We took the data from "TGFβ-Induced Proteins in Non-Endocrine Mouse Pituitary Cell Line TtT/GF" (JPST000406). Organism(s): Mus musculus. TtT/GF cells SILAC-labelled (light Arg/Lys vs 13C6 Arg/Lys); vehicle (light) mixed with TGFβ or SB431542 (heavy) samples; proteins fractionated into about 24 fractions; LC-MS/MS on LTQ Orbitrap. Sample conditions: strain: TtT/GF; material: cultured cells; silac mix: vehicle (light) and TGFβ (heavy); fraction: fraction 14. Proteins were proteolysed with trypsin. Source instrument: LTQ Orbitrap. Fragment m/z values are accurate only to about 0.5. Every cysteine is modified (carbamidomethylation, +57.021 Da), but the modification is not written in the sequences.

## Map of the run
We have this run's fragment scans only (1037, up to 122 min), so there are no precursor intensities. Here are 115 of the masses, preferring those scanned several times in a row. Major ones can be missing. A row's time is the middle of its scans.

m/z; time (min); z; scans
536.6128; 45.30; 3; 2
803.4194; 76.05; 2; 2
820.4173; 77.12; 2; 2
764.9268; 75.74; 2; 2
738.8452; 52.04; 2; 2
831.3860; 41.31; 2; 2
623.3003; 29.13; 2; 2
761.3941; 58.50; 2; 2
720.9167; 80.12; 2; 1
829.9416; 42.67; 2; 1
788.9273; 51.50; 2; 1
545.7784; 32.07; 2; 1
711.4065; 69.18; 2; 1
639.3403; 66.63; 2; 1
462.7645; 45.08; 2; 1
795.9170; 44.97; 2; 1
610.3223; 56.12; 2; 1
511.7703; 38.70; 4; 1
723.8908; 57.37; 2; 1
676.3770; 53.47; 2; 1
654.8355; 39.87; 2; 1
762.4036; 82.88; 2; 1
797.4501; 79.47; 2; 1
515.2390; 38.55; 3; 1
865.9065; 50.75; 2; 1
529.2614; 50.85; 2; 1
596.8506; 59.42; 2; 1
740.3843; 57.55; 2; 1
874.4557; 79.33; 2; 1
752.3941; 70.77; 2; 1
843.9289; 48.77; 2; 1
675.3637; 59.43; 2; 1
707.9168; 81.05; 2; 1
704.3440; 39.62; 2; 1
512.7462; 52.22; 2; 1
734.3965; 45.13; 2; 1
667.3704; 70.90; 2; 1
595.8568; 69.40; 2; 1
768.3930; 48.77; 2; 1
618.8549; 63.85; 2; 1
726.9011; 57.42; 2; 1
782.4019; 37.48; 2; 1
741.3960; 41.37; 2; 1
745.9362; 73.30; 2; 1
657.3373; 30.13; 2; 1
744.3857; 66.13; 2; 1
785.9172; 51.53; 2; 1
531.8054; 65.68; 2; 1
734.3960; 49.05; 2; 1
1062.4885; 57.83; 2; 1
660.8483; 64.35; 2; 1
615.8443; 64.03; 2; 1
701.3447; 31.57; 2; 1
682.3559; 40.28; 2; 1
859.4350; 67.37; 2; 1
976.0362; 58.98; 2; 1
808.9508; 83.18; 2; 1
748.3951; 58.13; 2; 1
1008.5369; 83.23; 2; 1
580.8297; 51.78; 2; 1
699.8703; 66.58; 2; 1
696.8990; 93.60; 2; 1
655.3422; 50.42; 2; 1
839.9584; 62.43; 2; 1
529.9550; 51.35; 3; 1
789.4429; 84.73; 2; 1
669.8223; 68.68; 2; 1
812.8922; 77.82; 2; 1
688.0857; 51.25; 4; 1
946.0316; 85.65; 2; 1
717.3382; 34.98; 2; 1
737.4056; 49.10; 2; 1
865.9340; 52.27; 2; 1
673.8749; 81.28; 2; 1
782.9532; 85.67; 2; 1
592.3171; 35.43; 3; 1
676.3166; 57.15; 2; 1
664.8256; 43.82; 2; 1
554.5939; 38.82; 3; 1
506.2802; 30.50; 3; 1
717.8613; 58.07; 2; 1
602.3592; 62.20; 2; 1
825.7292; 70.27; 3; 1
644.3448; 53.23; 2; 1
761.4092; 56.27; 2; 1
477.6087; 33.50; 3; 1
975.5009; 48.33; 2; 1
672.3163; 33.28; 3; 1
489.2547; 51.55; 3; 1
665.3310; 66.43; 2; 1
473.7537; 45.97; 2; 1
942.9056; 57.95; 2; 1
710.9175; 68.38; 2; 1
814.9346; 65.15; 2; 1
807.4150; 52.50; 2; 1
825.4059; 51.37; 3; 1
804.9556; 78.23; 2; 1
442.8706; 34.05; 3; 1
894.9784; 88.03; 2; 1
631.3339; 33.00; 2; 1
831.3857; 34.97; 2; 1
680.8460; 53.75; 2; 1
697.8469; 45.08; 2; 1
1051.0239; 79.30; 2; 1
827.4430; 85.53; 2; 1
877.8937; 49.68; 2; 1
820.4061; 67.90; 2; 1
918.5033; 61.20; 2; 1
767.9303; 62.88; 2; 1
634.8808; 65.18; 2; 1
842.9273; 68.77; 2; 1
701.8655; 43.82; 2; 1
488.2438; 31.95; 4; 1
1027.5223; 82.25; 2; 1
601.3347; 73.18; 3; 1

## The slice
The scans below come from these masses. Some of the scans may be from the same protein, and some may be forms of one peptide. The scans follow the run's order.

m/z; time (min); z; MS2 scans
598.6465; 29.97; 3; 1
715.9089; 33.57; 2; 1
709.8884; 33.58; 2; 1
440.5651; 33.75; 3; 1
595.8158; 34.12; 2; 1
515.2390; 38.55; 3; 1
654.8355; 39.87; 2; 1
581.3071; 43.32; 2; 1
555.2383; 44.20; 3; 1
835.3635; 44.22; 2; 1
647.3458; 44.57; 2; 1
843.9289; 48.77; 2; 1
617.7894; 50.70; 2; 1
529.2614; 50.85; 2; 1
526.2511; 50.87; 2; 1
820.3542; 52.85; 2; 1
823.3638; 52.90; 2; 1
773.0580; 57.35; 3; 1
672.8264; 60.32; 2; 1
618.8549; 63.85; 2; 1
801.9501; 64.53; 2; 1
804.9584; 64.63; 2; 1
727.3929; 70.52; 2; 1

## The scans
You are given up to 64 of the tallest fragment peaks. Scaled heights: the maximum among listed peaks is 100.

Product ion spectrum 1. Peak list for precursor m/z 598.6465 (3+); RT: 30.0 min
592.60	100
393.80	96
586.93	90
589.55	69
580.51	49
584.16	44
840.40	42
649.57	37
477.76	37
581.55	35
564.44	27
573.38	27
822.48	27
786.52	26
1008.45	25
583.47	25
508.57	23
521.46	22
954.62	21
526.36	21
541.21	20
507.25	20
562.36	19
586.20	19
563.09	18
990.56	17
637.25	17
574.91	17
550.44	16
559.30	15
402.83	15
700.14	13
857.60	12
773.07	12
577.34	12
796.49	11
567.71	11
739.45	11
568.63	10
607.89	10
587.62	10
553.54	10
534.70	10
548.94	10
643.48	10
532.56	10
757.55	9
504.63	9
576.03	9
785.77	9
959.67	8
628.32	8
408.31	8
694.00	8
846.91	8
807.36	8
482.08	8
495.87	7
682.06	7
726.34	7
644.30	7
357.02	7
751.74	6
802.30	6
Matched peaks: 408.31 [y3] | 521.46 [y4] | 649.57 [y5] | 786.52 [y6] | 393.80 [y6^2] | 857.60 [y7] | 954.62 [y8] | 477.76 [y8^2] | 773.07 [y14^2] | 739.45 [b7] | 840.40 [b8] | 1008.45 [b10] | 573.38 [b11^2] | 694.00 [b13^2] | 807.36 [b15^2] | 577.34 [b5-H2O] | 495.87 [b10-H2O^2]
Putative peptide: SR[Label:13C(6)]EESSGTPAHQLNLR[Label:13C(6)] - secure, 99%

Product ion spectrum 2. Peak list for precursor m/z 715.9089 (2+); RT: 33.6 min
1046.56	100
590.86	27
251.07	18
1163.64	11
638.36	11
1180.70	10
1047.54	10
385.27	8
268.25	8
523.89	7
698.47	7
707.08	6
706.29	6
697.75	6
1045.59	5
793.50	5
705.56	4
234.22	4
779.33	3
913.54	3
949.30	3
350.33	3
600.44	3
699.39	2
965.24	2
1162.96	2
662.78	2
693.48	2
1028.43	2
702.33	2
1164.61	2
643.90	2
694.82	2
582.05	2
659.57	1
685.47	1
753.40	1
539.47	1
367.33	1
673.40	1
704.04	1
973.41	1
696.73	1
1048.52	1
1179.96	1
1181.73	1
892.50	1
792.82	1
Matched peaks: 268.25 [y2] | 638.36 [y6] | 1046.56 [y10] | 523.89 [y10^2] | 1180.70 [y11] | 590.86 [y11^2] | 251.07 [b2] | 385.27 [b3] | 793.50 [b7] | 892.50 [b8] | 1163.64 [b11] | 234.22 [b2-NH3] | 707.08 [prec-H2O^2] | 1047.54 [y10 M+1] | 1164.61 [b11 M+1] | 1181.73 [y11 M+1]
Putative peptide: LHK[Label:13C(6)]PPVDVGVDSR[Label:13C(6)] - secure, 99%

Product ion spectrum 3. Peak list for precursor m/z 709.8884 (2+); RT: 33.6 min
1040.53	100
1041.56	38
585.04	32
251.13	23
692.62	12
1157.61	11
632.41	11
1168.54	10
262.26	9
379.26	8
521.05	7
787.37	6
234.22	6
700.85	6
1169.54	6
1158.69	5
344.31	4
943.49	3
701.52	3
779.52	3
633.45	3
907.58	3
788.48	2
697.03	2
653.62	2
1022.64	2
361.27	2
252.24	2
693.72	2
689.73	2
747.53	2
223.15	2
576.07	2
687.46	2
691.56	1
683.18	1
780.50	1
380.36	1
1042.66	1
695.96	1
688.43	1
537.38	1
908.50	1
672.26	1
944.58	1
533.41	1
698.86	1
Against scan 2, the neutral mass is about 12.04 Da lighter. The peaks in common include scan 2's b2. Moved by the same mass, divided by the ion's charge: that scan's y11 to 1168.54, y11^2 to 585.04.
Matched peaks: 262.26 [y2] | 632.41 [y6] | 1040.53 [y10] | 521.05 [y10^2] | 1168.54 [y11] | 585.04 [y11^2] | 653.62 [y12^2] | 251.13 [b2] | 379.26 [b3] | 787.37 [b7] | 1157.61 [b11] | 1022.64 [y10-H2O] | 361.27 [b3-H2O] | 223.15 [a2] | 700.85 [prec-H2O^2] | 380.36 [b3 M+1] | 633.45 [y6 M+1] | 788.48 [b7 M+1] | 1041.56 [y10 M+1] | 1158.69 [b11 M+1] | 1169.54 [y11 M+1]
Putative peptide: LHKPPVDVGVDSR - secure, 99%

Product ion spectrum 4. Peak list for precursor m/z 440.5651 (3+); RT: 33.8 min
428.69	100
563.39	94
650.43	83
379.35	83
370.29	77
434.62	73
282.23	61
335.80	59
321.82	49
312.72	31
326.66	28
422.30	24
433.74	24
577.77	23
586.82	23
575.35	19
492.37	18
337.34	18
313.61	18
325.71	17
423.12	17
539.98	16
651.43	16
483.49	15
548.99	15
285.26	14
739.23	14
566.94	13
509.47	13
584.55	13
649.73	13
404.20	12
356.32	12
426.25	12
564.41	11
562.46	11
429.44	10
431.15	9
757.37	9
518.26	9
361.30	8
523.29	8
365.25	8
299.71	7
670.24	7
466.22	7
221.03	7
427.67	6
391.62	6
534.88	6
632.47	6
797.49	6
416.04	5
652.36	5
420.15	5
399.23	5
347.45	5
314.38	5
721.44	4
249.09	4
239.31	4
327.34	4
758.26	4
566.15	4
Matched peaks: 337.34 [y3] | 466.22 [y4] | 563.39 [y5] | 282.23 [y5^2] | 650.43 [y6] | 325.71 [y6^2] | 797.49 [y7] | 399.23 [y7^2] | 518.26 [y9^2] | 586.82 [y10^2] | 285.26 [b2] | 422.30 [b3] | 523.29 [b4] | 670.24 [b5] | 335.80 [b5^2] | 757.37 [b6] | 379.35 [b6^2] | 427.67 [b7^2] | 492.37 [b8^2] | 548.99 [b9^2] | 584.55 [b10^2] | 632.47 [y6-H2O] | 404.20 [b3-H2O] | 370.29 [b6-H2O^2] | 483.49 [b8-H2O^2] | 539.98 [b9-H2O^2] | 575.35 [b10-H2O^2] | 434.62 [prec-H2O^3] | 564.41 [y5 M+1] | 651.43 [y6 M+1] | 758.26 [b6 M+1]
Putative peptide: FHHTFSPEIAK[Label:13C(6)] - secure, 99%

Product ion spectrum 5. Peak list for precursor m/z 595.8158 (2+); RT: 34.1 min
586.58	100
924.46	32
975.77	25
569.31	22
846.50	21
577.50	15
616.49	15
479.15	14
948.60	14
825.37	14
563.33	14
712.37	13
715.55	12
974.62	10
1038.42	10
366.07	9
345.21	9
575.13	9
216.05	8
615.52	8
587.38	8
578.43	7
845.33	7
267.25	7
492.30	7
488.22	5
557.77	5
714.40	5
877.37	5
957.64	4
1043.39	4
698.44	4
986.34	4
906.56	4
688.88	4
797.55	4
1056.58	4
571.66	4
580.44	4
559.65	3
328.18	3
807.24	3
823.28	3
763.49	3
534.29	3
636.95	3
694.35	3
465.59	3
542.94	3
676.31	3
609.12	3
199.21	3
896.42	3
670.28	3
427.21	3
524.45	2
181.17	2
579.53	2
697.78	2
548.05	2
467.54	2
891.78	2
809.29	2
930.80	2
Matched peaks: 267.25 [y2] | 366.07 [y3] | 479.15 [y4] | 616.49 [y5] | 715.55 [y6] | 846.50 [y7] | 975.77 [y8] | 216.05 [b2] | 345.21 [b3] | 575.13 [b5] | 712.37 [b6] | 825.37 [b7] | 924.46 [b8] | 1038.42 [b9] | 698.44 [y6-NH3] | 957.64 [y8-H2O] | 199.21 [b2-NH3] | 328.18 [b3-NH3] | 694.35 [b6-H2O] | 906.56 [b8-H2O] | 586.58 [prec-H2O^2]
Putative peptide: SQEMVHLVNK[Label:13C(6)] - secure, 99%

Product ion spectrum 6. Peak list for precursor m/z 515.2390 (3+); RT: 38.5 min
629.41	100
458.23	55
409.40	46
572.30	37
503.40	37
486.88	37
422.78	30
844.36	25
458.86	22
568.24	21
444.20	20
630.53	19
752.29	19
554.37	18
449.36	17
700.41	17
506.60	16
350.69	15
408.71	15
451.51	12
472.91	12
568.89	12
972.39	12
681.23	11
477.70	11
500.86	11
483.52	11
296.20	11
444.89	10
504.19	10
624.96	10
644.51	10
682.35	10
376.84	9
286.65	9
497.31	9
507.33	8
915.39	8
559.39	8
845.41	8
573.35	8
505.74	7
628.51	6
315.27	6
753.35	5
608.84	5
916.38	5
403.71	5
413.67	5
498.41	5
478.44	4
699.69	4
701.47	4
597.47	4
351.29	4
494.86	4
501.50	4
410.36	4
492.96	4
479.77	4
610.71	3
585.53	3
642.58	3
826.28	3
Matched peaks: 296.20 [y2] | 409.40 [y3] | 572.30 [y4] | 286.65 [y4^2] | 629.41 [y5] | 315.27 [y5^2] | 700.41 [y6] | 350.69 [y6^2] | 844.36 [b8] | 422.78 [b8^2] | 915.39 [b9] | 458.23 [b9^2] | 972.39 [b10] | 486.88 [b10^2] | 568.24 [b11^2] | 624.96 [b12^2] | 554.37 [y4-H2O] | 413.67 [b8-H2O^2] | 449.36 [b9-H2O^2] | 477.70 [b10-H2O^2] | 559.39 [b11-H2O^2] | 410.36 [y3 M+1] | 573.35 [y4 M+1] | 630.53 [y5 M+1] | 701.47 [y6 M+1] | 845.41 [b8 M+1] | 916.38 [b9 M+1]
Putative peptide: YPHCTGGAAGYIDR[Label:13C(6)] - secure, 99%

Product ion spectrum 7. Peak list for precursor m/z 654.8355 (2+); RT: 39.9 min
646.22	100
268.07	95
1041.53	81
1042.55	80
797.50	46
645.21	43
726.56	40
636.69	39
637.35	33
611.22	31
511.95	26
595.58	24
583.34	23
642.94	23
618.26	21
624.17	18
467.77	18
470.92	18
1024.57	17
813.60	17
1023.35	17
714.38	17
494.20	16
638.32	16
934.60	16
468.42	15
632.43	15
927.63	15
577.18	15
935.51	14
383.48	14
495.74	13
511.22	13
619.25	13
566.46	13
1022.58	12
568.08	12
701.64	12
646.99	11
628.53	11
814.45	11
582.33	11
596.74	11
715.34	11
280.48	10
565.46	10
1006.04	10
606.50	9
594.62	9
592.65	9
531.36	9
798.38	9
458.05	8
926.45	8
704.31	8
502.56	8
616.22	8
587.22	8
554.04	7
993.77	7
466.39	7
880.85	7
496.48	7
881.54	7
Matched peaks: 268.07 [y2] | 383.48 [y3] | 496.48 [y4] | 595.58 [y5] | 726.56 [y6] | 797.50 [y7] | 934.60 [y8] | 467.77 [y8^2] | 568.08 [y10^2] | 611.22 [y11^2] | 583.34 [b6] | 714.38 [b7] | 813.60 [b8] | 926.45 [b9] | 1041.53 [b10] | 502.56 [y9-H2O^2] | 494.20 [b5-H2O] | 646.22 [prec-H2O^2] | 596.74 [y5 M+1] | 798.38 [y7 M+1] | 814.45 [b8 M+1]
Putative peptide: SSLSHAMVIDSR[Label:13C(6)] - secure, 99%

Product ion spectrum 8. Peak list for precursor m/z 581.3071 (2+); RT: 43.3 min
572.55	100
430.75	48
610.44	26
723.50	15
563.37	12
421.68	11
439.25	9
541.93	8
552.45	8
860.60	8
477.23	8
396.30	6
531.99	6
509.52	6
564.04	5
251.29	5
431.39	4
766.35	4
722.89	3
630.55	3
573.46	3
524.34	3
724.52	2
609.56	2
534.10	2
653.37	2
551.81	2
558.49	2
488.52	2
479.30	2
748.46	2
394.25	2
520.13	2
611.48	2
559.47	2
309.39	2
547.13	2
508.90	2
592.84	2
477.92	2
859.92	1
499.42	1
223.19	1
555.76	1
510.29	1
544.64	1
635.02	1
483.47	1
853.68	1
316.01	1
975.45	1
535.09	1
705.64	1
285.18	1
Matched peaks: 396.30 [y3] | 509.52 [y4] | 610.44 [y5] | 723.50 [y6] | 860.60 [y7] | 430.75 [y7^2] | 439.25 [b3] | 552.45 [b4] | 653.37 [b5] | 766.35 [b6] | 524.34 [a4] | 572.55 [prec-H2O^2] | 611.48 [y5 M+1] | 724.52 [y6 M+1]
Putative peptide: WDHLTLSQR[Label:13C(6)] - secure, 99%

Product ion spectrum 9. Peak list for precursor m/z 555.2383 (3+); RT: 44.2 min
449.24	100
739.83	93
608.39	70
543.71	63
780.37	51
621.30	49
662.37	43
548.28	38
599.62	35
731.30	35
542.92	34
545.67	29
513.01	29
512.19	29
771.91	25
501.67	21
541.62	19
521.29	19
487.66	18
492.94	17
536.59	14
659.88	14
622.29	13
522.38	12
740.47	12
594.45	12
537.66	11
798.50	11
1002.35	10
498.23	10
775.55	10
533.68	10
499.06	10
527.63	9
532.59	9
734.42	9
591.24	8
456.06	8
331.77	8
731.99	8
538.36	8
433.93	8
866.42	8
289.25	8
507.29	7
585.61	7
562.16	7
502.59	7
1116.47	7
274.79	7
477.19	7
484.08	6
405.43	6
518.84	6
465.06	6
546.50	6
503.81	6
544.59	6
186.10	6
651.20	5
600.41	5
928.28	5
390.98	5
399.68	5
Matched peaks: 289.25 [y2] | 449.24 [y3] | 548.28 [y4] | 274.79 [y4^2] | 662.37 [y5] | 331.77 [y5^2] | 405.43 [y6^2] | 866.42 [y7] | 433.93 [y7^2] | 477.19 [y8^2] | 533.68 [y9^2] | 659.88 [y11^2] | 739.83 [y12^2] | 775.55 [y13^2] | 186.10 [b2] | 798.50 [b7] | 399.68 [b7^2] | 1002.35 [b9] | 501.67 [b9^2] | 1116.47 [b10] | 608.39 [b11^2] | 780.37 [b7-H2O] | 492.94 [b9-H2O^2]
Putative peptide: NACDHLSGFNVCNR - secure, 99%

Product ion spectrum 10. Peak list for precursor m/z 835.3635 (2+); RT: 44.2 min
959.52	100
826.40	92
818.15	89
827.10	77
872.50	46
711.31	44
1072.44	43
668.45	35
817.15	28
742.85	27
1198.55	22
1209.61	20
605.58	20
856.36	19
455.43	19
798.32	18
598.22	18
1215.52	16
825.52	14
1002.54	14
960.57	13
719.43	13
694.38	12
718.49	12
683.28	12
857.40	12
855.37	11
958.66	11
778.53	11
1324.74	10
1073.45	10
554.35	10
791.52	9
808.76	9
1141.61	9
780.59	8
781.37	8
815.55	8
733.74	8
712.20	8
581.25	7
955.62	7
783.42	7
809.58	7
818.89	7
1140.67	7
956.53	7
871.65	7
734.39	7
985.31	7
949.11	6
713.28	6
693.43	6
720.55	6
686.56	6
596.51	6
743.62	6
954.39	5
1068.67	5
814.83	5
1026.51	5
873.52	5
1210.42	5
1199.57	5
Against scan 9, the neutral mass is about 6.02 Da heavier. Recurring here: that scan's b7 and b9. Shifted by that mass, divided by the ion's charge: that scan's y3 to 455.43, y4 to 554.35, y5 to 668.45, y7 to 872.50, y12^2 to 742.85.
Matched peaks: 455.43 [y3] | 554.35 [y4] | 668.45 [y5] | 815.55 [y6] | 872.50 [y7] | 959.52 [y8] | 1072.44 [y9] | 1209.61 [y10] | 605.58 [y10^2] | 1324.74 [y11] | 742.85 [y12^2] | 778.53 [y13^2] | 598.22 [b5] | 711.31 [b6] | 798.32 [b7] | 855.37 [b8] | 1002.54 [b9] | 1215.52 [b11] | 581.25 [b5-NH3] | 693.43 [b6-H2O] | 694.38 [b6-NH3] | 985.31 [b9-NH3] | 1198.55 [b11-NH3] | 683.28 [a6] | 826.40 [prec-H2O^2] | 712.20 [b6 M+1] | 873.52 [y7 M+1] | 960.57 [y8 M+1] | 1073.45 [y9 M+1] | 1199.57 [b11-NH3 M+1] | 1210.42 [y10 M+1]
Putative peptide: NACDHLSGFNVCNR[Label:13C(6)] - secure, 99%

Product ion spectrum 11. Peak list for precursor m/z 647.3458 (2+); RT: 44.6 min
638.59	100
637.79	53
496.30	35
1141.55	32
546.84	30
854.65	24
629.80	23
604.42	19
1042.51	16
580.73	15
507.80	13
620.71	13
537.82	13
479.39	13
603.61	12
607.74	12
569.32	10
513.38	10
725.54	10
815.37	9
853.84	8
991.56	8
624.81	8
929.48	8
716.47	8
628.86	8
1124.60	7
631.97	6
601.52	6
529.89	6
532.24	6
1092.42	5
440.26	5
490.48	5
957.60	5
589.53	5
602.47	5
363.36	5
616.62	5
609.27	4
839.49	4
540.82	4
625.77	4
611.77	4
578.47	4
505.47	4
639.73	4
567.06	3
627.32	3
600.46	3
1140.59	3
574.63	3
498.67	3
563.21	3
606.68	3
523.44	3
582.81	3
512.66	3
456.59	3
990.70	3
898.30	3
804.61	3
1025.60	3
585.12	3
Matched peaks: 479.39 [y4] | 578.47 [y5] | 725.54 [y6] | 363.36 [y6^2] | 854.65 [y7] | 991.56 [y8] | 496.30 [y8^2] | 546.84 [y9^2] | 440.26 [b4] | 569.32 [b5] | 716.47 [b6] | 815.37 [b7] | 929.48 [b8] | 1042.51 [b9] | 1141.55 [b10] | 1025.60 [b9-NH3] | 1124.60 [b10-NH3] | 638.59 [prec-H2O^2]
Putative peptide: SNTHEFVNLVK[Label:13C(6)] - secure, 99%

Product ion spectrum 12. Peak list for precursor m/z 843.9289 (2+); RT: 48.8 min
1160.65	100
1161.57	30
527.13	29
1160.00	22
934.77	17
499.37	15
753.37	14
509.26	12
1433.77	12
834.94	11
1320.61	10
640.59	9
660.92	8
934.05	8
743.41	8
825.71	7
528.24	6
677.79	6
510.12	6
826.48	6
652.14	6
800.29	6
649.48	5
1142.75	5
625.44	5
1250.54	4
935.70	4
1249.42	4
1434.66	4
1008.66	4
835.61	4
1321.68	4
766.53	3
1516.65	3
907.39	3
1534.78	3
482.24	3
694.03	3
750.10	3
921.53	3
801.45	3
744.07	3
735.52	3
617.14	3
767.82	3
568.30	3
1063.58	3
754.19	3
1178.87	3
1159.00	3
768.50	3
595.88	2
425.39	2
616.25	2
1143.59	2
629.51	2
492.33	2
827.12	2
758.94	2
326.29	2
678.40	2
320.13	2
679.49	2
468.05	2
Matched peaks: 766.53 [y8] | 934.77 [y10] | 1063.58 [y11] | 1160.65 [y12] | 649.48 [y13^2] | 743.41 [y15^2] | 527.13 [b5] | 753.37 [b7] | 921.53 [b9] | 1249.42 [b13] | 1320.61 [b14] | 1433.77 [b15] | 1534.78 [b16] | 492.33 [y5-NH3] | 1142.75 [y12-H2O] | 640.59 [y13-H2O^2] | 1516.65 [b16-H2O] | 499.37 [a5] | 509.26 [y5 or b5-H2O] | 834.94 [prec-H2O^2] | 528.24 [b5 M+1] | 754.19 [b7 M+1] | 935.70 [y10 M+1] | 1321.68 [b14 M+1] | 1434.66 [b15 M+1]
Putative peptide: SNMGHPEPASGLAALTK[Label:13C(6)] - secure, 99%

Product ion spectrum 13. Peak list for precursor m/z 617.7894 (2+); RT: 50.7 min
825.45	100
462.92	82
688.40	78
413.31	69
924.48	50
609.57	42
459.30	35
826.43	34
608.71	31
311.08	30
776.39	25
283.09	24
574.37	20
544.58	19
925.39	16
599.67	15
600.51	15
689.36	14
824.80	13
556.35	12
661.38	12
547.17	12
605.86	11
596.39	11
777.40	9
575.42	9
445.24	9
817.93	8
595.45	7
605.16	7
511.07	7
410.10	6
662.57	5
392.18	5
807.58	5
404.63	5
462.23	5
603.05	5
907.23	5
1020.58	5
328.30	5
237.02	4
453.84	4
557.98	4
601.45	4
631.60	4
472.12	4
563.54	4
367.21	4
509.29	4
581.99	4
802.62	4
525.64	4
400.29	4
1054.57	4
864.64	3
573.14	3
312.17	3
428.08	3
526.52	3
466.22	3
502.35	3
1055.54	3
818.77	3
Matched peaks: 328.30 [y2] | 459.30 [y3] | 574.37 [y4] | 688.40 [y5] | 825.45 [y6] | 413.31 [y6^2] | 924.48 [y7] | 462.92 [y7^2] | 544.58 [y8^2] | 311.08 [b2] | 547.17 [b4] | 661.38 [b5] | 776.39 [b6] | 1054.57 [b8] | 556.35 [y4-H2O] | 392.18 [b3-H2O] | 283.09 [a2] | 608.71 [prec-H2O^2] | 575.42 [y4 M+1] | 662.57 [b5 M+1] | 689.36 [y5 M+1] | 777.40 [b6 M+1] | 826.43 [y6 M+1] | 925.39 [y7 M+1]
Putative peptide: FYVHNDMFR[Label:13C(6)] - secure, 99%

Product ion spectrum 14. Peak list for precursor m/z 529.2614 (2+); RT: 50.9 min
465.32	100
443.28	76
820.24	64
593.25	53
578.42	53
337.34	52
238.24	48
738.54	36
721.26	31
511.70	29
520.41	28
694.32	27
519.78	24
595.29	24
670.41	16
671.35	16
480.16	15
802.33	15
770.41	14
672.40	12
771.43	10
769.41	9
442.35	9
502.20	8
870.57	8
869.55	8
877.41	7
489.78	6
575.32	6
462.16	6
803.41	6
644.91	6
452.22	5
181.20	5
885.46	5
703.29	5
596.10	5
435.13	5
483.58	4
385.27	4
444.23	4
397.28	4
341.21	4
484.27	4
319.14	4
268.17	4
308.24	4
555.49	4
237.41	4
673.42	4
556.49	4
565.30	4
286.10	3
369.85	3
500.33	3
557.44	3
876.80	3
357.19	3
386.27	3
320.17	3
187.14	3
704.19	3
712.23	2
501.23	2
Matched peaks: 181.20 [y1] | 238.24 [y2] | 337.34 [y3] | 465.32 [y4] | 578.42 [y5] | 738.54 [y6] | 885.46 [y7] | 443.28 [y7^2] | 480.16 [b4] | 593.25 [b5] | 721.26 [b6] | 877.41 [b8] | 462.16 [b4-H2O] | 575.32 [b5-H2O] | 703.29 [b6-H2O] | 802.33 [b7-H2O] | 452.22 [a4] | 565.30 [a5] | 520.41 [prec-H2O^2] | 704.19 [b6-H2O M+1]
Putative peptide: GDFCIQVGR[Label:13C(6)] - secure, 99%

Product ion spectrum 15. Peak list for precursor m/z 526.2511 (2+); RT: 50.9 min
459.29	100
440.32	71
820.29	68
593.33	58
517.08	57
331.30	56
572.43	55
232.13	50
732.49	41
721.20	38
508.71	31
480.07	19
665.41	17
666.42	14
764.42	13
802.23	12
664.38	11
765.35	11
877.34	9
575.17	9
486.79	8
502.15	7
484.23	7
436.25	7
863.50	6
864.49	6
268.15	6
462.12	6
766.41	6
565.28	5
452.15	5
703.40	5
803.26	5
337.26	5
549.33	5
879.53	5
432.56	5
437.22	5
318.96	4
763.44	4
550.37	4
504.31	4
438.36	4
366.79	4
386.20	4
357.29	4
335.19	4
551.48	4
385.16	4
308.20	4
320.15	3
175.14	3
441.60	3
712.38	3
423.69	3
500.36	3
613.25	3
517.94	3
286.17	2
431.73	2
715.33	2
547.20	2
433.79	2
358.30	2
Compared with scan 14, this peptide measures about 6.02 Da lighter. Shared peaks include scan 14's b4, b5, b6 and b8. Moved by the same mass: scan 14's y1 to 175.14, y2 to 232.13, y3 to 331.30, y4 to 459.29, y5 to 572.43.
Matched peaks: 175.14 [y1] | 232.13 [y2] | 331.30 [y3] | 459.29 [y4] | 572.43 [y5] | 732.49 [y6] | 879.53 [y7] | 440.32 [y7^2] | 480.07 [b4] | 593.33 [b5] | 721.20 [b6] | 820.29 [b7] | 877.34 [b8] | 715.33 [y6-NH3] | 462.12 [b4-H2O] | 575.17 [b5-H2O] | 703.40 [b6-H2O] | 802.23 [b7-H2O] | 517.08 [prec-H2O^2]
Putative peptide: GDFCIQVGR - secure, 99%

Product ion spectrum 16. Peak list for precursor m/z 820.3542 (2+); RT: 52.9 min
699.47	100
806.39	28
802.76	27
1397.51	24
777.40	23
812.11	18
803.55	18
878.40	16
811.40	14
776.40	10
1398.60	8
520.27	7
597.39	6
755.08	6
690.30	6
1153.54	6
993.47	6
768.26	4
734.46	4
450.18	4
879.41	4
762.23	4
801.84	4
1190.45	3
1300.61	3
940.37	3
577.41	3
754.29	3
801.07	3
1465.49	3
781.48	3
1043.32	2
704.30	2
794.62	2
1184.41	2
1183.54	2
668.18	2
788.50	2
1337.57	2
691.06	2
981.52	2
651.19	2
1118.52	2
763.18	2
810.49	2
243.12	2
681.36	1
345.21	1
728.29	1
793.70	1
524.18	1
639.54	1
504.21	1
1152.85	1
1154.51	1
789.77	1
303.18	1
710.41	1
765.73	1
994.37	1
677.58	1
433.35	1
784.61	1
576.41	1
Matched peaks: 450.18 [y3] | 597.39 [y4] | 734.46 [y5] | 878.40 [y7] | 993.47 [y8] | 1153.54 [y9] | 577.41 [y9^2] | 1300.61 [y10] | 1397.51 [y11] | 699.47 [y11^2] | 762.23 [b6] | 1043.32 [b9] | 1190.45 [b10] | 1465.49 [b12] | 690.30 [y11-H2O^2] | 754.29 [y12-H2O^2] | 811.40 [prec-H2O^2] | 763.18 [b6 M+1] | 879.41 [y7 M+1] | 994.37 [y8 M+1] | 1154.51 [y9 M+1] | 1398.60 [y11 M+1]
Putative peptide: NQPFCDGSHFFQR - secure, 99%

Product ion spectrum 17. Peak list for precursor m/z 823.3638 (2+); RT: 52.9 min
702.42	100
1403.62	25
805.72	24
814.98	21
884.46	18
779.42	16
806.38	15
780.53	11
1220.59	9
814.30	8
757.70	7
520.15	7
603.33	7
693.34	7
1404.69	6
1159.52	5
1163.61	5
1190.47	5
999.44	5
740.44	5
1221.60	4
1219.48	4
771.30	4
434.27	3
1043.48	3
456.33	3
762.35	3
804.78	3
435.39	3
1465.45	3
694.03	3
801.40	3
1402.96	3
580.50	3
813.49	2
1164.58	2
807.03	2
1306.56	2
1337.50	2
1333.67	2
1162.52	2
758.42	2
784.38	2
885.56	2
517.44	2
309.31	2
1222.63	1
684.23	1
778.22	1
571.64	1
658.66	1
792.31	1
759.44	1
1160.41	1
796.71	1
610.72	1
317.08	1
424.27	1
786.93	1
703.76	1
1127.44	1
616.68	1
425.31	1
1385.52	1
Relative to scan 16, this peptide measures about 6.02 Da heavier. The peaks in common include that scan's b6, b9 and b10. Shifted by that mass: scan 16's y3 to 456.33, y4 to 603.33, y5 to 740.44, y7 to 884.46, y8 to 999.44.
Matched peaks: 456.33 [y3] | 603.33 [y4] | 740.44 [y5] | 884.46 [y7] | 999.44 [y8] | 1159.52 [y9] | 580.50 [y9^2] | 1306.56 [y10] | 1403.62 [y11] | 702.42 [y11^2] | 762.35 [b6] | 1043.48 [b9] | 1190.47 [b10] | 1337.50 [b11] | 693.34 [y11-H2O^2] | 801.40 [b7-H2O] | 814.30 [prec-H2O^2] | 885.56 [y7 M+1] | 1160.41 [y9 M+1] | 1404.69 [y11 M+1]
Putative peptide: NQPFCDGSHFFQR[Label:13C(6)] - secure, 99%

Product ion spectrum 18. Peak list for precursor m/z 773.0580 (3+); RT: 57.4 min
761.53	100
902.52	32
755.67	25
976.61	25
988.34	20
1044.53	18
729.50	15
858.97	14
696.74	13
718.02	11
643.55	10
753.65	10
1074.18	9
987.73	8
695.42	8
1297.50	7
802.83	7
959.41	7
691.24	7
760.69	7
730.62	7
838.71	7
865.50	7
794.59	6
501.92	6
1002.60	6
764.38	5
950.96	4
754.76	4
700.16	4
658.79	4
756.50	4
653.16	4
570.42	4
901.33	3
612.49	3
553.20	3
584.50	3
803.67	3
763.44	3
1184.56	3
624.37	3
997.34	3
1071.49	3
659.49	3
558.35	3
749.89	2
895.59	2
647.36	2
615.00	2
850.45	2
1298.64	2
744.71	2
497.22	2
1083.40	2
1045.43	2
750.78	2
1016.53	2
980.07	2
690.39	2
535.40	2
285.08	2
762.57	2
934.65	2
Matched peaks: 624.37 [y5] | 695.42 [y6] | 794.59 [y7] | 865.50 [y8] | 1002.60 [y9] | 501.92 [y9^2] | 558.35 [y10^2] | 615.00 [y11^2] | 643.55 [y12^2] | 700.16 [y13^2] | 858.97 [y16^2] | 902.52 [y17^2] | 988.34 [y19^2] | 1044.53 [y20^2] | 696.74 [y20^3] | 761.53 [b7] | 718.02 [b14-H2O^2] | 753.65 [b15-H2O^2] | 1074.18 [b21-H2O^2] | 762.57 [b7 M+1]
Putative peptide: QTIGNSCGTIGLIHAVANNQDK[Label:13C(6)] - secure, 99%

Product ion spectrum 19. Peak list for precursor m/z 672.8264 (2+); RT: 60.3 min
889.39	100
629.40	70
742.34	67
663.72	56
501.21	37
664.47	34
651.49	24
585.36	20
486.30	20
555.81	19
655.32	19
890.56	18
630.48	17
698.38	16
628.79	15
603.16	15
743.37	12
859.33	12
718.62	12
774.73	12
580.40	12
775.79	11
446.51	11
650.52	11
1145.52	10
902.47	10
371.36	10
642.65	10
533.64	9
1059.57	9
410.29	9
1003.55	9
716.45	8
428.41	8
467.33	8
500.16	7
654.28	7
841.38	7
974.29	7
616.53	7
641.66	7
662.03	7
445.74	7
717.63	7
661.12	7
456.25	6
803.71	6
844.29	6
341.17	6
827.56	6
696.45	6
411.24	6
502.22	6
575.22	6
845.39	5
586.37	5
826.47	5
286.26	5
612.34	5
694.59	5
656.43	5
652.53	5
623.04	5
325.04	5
Matched peaks: 341.17 [y2] | 501.21 [y3] | 629.40 [y4] | 742.34 [y5] | 889.39 [y6] | 1059.57 [y8] | 616.53 [y10^2] | 286.26 [b3] | 456.25 [b5] | 603.16 [b6] | 716.45 [b7] | 844.29 [b8] | 612.34 [y4-NH3] | 325.04 [b4-H2O] | 585.36 [b6-H2O] | 698.38 [b7-H2O] | 826.47 [b8-H2O] | 827.56 [b8-NH3] | 663.72 [prec-H2O^2] | 502.22 [y3 M+1] | 586.37 [b6-H2O M+1] | 630.48 [y4 M+1] | 743.37 [y5 M+1] | 890.56 [y6 M+1]
Putative peptide: LGDGLFLQCCR[Label:13C(6)] - secure, 99%

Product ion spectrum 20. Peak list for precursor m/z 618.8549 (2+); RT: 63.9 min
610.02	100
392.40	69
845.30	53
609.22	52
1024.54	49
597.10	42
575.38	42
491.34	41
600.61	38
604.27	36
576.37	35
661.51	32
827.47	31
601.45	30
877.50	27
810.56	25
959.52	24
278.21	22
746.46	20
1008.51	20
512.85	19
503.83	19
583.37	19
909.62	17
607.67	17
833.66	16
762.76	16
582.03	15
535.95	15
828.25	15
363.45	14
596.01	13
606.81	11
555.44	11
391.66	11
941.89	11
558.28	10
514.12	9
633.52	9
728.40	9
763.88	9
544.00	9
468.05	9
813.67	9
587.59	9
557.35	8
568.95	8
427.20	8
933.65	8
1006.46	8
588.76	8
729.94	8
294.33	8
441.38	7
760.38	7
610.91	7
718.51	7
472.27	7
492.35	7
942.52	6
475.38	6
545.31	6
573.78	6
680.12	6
Matched peaks: 278.21 [y2] | 392.40 [y3] | 491.34 [y4] | 604.27 [y5] | 661.51 [y6] | 877.50 [y8] | 1024.54 [y9] | 512.85 [y9^2] | 475.38 [b4] | 746.46 [b7] | 959.52 [b9] | 1006.46 [y9-H2O] | 558.28 [b5-H2O] | 728.40 [b7-H2O] | 827.47 [b8-H2O] | 942.52 [b9-NH3] | 718.51 [a7] | 610.02 [prec-H2O^2] | 492.35 [y4 M+1]
Putative peptide: VLFDTGLVNPR[Label:13C(6)] - secure, 99%

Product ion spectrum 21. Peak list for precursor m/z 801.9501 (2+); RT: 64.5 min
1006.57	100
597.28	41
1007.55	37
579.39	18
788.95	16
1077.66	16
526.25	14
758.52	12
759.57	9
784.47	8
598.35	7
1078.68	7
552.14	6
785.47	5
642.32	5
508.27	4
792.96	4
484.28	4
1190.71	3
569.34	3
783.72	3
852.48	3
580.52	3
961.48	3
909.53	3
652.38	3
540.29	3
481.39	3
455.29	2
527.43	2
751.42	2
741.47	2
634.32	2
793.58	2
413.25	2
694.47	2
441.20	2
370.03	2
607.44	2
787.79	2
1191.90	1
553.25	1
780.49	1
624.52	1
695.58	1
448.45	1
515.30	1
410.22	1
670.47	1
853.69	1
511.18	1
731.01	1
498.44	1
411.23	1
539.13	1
Matched peaks: 642.32 [y6] | 852.48 [y8] | 909.53 [y9] | 455.29 [y9^2] | 1006.57 [y10] | 1077.66 [y11] | 1190.71 [y12] | 526.25 [b7] | 597.28 [b8] | 751.42 [b10] | 961.48 [b12] | 508.27 [b7-H2O] | 579.39 [b8-H2O] | 569.34 [a8] | 792.96 [prec-H2O^2] | 527.43 [b7 M+1] | 580.52 [b8-H2O M+1] | 598.35 [b8 M+1] | 1007.55 [y10 M+1] | 1078.68 [y11 M+1] | 1191.90 [y12 M+1]
Putative peptide: AAAAGALAPGPLPDLAAR - probable, 90%

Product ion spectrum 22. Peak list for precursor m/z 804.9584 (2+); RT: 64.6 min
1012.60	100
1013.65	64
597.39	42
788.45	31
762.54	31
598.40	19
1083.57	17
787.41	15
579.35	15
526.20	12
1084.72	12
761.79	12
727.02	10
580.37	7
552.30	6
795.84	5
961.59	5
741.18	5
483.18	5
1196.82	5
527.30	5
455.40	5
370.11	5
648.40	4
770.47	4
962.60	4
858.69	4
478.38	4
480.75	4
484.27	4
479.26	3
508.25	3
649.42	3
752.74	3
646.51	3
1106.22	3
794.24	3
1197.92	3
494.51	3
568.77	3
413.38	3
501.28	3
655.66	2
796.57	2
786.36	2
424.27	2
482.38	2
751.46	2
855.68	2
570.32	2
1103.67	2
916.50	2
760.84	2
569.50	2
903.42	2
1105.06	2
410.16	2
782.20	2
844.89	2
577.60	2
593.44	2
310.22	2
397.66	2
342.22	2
Against scan 21, the neutral mass is about 6.02 Da heavier. Shared peaks include that scan's b7, b8, b10 and b12. Shifted by that mass: scan 21's y6 to 648.40, y8 to 858.69, y10 to 1012.60, y11 to 1083.57, y12 to 1196.82.
Matched peaks: 648.40 [y6] | 761.79 [y7] | 858.69 [y8] | 1012.60 [y10] | 1083.57 [y11] | 1196.82 [y12] | 342.22 [b5] | 413.38 [b6] | 526.20 [b7] | 597.39 [b8] | 751.46 [b10] | 961.59 [b12] | 508.25 [b7-H2O] | 579.35 [b8-H2O] | 527.30 [b7 M+1] | 580.37 [b8-H2O M+1] | 598.40 [b8 M+1] | 962.60 [b12 M+1] | 1013.65 [y10 M+1] | 1084.72 [y11 M+1] | 1197.92 [y12 M+1]
Putative peptide: AAAAGALAPGPLPDLAAR[Label:13C(6)] - probable, 90%

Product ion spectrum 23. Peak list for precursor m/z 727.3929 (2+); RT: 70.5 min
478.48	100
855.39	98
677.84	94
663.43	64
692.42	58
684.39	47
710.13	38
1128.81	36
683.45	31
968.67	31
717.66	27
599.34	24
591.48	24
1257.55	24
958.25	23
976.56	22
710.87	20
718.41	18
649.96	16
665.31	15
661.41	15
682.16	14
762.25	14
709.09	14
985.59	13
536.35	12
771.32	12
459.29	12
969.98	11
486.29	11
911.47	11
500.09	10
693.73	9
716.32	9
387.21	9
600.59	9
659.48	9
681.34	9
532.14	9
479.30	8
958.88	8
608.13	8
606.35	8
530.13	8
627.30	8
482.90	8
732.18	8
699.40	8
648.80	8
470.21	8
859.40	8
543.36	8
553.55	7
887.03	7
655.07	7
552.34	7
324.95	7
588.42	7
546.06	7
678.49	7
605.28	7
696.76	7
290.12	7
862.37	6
Matched peaks: 478.48 [y4] | 591.48 [y5] | 692.42 [y6] | 855.39 [y7] | 968.67 [y8] | 1128.81 [y9] | 1257.55 [y10] | 677.84 [y11^2] | 486.29 [b4] | 599.34 [b5] | 762.25 [b6] | 976.56 [b8] | 718.41 [prec-H2O^2] | 479.30 [y4 M+1]
Putative peptide: VPECLYTLPSLR[Label:13C(6)] - secure, 99%

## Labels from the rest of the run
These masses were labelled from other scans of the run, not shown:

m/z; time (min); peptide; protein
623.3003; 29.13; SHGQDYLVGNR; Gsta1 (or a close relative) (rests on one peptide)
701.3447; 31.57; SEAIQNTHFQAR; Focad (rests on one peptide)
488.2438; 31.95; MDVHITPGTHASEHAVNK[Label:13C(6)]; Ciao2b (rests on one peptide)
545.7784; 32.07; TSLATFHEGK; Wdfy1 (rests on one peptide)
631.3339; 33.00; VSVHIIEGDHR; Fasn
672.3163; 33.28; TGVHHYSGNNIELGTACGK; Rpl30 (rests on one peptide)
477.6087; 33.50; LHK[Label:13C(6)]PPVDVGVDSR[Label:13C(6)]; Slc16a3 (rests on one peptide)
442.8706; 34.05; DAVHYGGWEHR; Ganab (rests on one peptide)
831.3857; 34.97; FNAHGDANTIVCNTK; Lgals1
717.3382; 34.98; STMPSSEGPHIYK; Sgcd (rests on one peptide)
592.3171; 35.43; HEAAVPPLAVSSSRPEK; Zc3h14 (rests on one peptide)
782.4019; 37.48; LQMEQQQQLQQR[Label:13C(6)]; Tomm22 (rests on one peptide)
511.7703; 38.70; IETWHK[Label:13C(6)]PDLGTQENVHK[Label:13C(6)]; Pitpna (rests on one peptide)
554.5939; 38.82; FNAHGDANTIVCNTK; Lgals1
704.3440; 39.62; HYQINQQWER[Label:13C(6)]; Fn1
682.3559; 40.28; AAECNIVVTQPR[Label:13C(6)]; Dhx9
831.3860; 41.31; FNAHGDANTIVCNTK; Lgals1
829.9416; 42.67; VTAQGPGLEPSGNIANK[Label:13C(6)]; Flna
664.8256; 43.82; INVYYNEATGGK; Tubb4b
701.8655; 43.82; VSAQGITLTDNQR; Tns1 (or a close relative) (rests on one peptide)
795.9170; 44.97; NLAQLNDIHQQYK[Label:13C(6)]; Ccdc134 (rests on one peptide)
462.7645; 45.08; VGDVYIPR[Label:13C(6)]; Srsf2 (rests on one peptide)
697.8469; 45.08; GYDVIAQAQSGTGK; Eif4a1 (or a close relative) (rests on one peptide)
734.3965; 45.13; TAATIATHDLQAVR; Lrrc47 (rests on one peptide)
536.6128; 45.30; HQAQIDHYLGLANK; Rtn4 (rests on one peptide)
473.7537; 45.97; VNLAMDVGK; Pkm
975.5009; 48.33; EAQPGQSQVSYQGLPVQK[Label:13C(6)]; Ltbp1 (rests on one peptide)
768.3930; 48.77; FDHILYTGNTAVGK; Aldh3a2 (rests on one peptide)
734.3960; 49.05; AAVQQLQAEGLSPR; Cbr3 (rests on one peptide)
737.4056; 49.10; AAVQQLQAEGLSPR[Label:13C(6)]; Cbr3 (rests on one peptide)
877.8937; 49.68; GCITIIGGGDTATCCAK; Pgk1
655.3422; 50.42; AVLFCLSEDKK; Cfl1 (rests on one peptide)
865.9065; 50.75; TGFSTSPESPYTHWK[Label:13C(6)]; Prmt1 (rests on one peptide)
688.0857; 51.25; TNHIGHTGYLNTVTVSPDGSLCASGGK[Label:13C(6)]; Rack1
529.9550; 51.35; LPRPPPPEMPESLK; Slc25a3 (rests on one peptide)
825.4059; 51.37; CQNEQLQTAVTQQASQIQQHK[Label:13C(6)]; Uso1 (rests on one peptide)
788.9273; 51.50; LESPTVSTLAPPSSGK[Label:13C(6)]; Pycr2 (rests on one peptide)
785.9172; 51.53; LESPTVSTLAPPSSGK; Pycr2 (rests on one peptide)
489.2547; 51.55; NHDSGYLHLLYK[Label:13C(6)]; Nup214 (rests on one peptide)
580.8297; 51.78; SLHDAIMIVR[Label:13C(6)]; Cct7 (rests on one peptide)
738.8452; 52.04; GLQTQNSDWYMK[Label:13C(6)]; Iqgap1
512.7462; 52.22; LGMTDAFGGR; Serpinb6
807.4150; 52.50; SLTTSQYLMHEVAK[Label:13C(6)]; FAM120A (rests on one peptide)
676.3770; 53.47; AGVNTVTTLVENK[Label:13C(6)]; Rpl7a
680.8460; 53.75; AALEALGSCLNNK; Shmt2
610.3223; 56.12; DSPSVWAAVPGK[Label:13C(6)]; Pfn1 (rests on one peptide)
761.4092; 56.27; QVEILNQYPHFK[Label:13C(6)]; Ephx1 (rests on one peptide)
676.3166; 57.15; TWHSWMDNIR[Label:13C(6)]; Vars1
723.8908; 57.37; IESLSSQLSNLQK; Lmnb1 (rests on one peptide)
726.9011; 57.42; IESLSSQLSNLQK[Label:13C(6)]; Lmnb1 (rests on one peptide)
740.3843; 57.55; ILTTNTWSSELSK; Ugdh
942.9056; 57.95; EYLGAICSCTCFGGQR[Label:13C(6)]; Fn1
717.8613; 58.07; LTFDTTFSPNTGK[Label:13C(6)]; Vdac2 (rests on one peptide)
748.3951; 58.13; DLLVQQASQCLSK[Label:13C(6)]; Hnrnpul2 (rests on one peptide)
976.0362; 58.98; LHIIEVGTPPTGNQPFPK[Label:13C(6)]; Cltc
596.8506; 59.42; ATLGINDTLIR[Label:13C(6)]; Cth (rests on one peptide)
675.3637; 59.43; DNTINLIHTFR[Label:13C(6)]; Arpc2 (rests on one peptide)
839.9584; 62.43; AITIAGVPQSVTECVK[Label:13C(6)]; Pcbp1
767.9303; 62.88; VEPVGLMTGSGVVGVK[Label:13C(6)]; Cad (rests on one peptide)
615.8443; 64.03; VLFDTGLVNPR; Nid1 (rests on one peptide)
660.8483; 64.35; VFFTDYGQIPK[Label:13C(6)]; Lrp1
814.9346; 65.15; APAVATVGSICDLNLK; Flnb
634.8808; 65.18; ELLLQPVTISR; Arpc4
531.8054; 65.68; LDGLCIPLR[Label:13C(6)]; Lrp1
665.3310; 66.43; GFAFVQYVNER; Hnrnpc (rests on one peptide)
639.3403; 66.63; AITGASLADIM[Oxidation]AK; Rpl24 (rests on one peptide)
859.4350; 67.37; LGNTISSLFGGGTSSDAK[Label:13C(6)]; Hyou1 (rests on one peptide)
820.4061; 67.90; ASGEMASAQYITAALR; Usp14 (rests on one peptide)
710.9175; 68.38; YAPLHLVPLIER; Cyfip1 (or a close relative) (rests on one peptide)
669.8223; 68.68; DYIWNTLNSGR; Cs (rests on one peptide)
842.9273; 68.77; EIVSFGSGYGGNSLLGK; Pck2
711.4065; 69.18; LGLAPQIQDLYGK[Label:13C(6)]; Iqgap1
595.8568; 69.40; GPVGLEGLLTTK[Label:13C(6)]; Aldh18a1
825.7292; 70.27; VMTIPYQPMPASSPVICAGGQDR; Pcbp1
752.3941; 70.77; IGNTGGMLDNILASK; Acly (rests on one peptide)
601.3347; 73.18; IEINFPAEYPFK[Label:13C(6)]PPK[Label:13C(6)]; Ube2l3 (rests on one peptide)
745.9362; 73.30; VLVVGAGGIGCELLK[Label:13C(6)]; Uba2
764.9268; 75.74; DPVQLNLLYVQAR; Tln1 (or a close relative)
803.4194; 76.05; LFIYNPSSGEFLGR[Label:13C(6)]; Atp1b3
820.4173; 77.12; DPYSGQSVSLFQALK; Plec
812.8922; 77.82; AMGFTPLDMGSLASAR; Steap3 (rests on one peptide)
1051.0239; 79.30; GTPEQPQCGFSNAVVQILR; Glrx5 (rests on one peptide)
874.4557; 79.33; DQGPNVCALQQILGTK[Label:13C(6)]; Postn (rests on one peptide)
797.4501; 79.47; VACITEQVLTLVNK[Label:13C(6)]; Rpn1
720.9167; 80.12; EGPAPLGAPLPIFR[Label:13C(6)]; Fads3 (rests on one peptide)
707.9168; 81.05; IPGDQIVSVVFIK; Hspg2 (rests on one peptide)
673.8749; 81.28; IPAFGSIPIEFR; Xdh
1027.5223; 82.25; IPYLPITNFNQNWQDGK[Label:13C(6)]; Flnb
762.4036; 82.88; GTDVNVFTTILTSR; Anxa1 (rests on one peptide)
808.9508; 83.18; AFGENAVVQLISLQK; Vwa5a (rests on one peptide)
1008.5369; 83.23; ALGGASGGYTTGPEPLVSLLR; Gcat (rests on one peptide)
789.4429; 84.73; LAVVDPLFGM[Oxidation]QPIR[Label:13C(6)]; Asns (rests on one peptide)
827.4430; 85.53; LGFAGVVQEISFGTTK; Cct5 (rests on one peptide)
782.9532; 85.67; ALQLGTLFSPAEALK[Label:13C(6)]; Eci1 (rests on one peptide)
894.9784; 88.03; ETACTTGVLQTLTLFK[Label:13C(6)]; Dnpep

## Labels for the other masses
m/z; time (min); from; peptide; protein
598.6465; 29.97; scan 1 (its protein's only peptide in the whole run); SR[Label:13C(6)]EESSGTPAHQLNLR[Label:13C(6)]; Fermt2 (rests on one peptide)
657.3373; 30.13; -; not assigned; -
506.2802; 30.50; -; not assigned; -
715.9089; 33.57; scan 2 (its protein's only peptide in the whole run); LHK[Label:13C(6)]PPVDVGVDSR[Label:13C(6)]; Slc16a3 (rests on one peptide)
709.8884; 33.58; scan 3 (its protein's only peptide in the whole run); LHKPPVDVGVDSR; Slc16a3 (rests on one peptide)
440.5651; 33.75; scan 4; FHHTFSPEIAK[Label:13C(6)]; Pdia4
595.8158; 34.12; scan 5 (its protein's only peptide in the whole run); SQEMVHLVNK[Label:13C(6)]; Cd44 (rests on one peptide)
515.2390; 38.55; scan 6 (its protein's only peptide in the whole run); YPHCTGGAAGYIDR[Label:13C(6)]; Hgsnat (rests on one peptide)
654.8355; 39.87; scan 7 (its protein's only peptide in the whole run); SSLSHAMVIDSR[Label:13C(6)]; Samm50 (rests on one peptide)
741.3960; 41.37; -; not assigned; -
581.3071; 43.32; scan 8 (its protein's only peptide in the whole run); WDHLTLSQR[Label:13C(6)]; Timp3 (rests on one peptide)
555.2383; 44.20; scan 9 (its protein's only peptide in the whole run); NACDHLSGFNVCNR; Sf3b6 (rests on one peptide)
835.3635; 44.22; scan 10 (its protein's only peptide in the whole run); NACDHLSGFNVCNR[Label:13C(6)]; Sf3b6 (rests on one peptide)
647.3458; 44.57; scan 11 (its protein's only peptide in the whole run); SNTHEFVNLVK[Label:13C(6)]; Vps26a (rests on one peptide)
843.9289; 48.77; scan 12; SNMGHPEPASGLAALTK[Label:13C(6)]; Fasn
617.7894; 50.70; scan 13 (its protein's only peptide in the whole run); FYVHNDMFR[Label:13C(6)]; G3bp2 (rests on one peptide)
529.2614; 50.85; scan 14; GDFCIQVGR[Label:13C(6)]; Nme2 (or a close relative)
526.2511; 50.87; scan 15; GDFCIQVGR; Nme2 (or a close relative)
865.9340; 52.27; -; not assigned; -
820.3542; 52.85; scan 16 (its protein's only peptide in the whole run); NQPFCDGSHFFQR; Cisd3 (rests on one peptide)
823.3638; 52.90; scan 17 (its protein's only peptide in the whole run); NQPFCDGSHFFQR[Label:13C(6)]; Cisd3 (rests on one peptide)
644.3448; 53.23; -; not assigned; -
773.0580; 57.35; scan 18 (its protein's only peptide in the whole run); QTIGNSCGTIGLIHAVANNQDK[Label:13C(6)]; Uchl1 (rests on one peptide)
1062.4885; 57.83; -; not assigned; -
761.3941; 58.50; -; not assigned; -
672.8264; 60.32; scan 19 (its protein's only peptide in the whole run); LGDGLFLQCCR[Label:13C(6)]; Idh3g (rests on one peptide)
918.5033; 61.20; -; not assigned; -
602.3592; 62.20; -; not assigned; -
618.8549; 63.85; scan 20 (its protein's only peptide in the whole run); VLFDTGLVNPR[Label:13C(6)]; Nid1 (rests on one peptide)
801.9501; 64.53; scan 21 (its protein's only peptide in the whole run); AAAAGALAPGPLPDLAAR; Uap1l1 (rests on one peptide)
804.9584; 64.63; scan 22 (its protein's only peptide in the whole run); AAAAGALAPGPLPDLAAR[Label:13C(6)]; Uap1l1 (rests on one peptide)
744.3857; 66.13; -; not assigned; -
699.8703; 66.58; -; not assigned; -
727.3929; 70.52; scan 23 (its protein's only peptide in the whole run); VPECLYTLPSLR[Label:13C(6)]; Flii (rests on one peptide)
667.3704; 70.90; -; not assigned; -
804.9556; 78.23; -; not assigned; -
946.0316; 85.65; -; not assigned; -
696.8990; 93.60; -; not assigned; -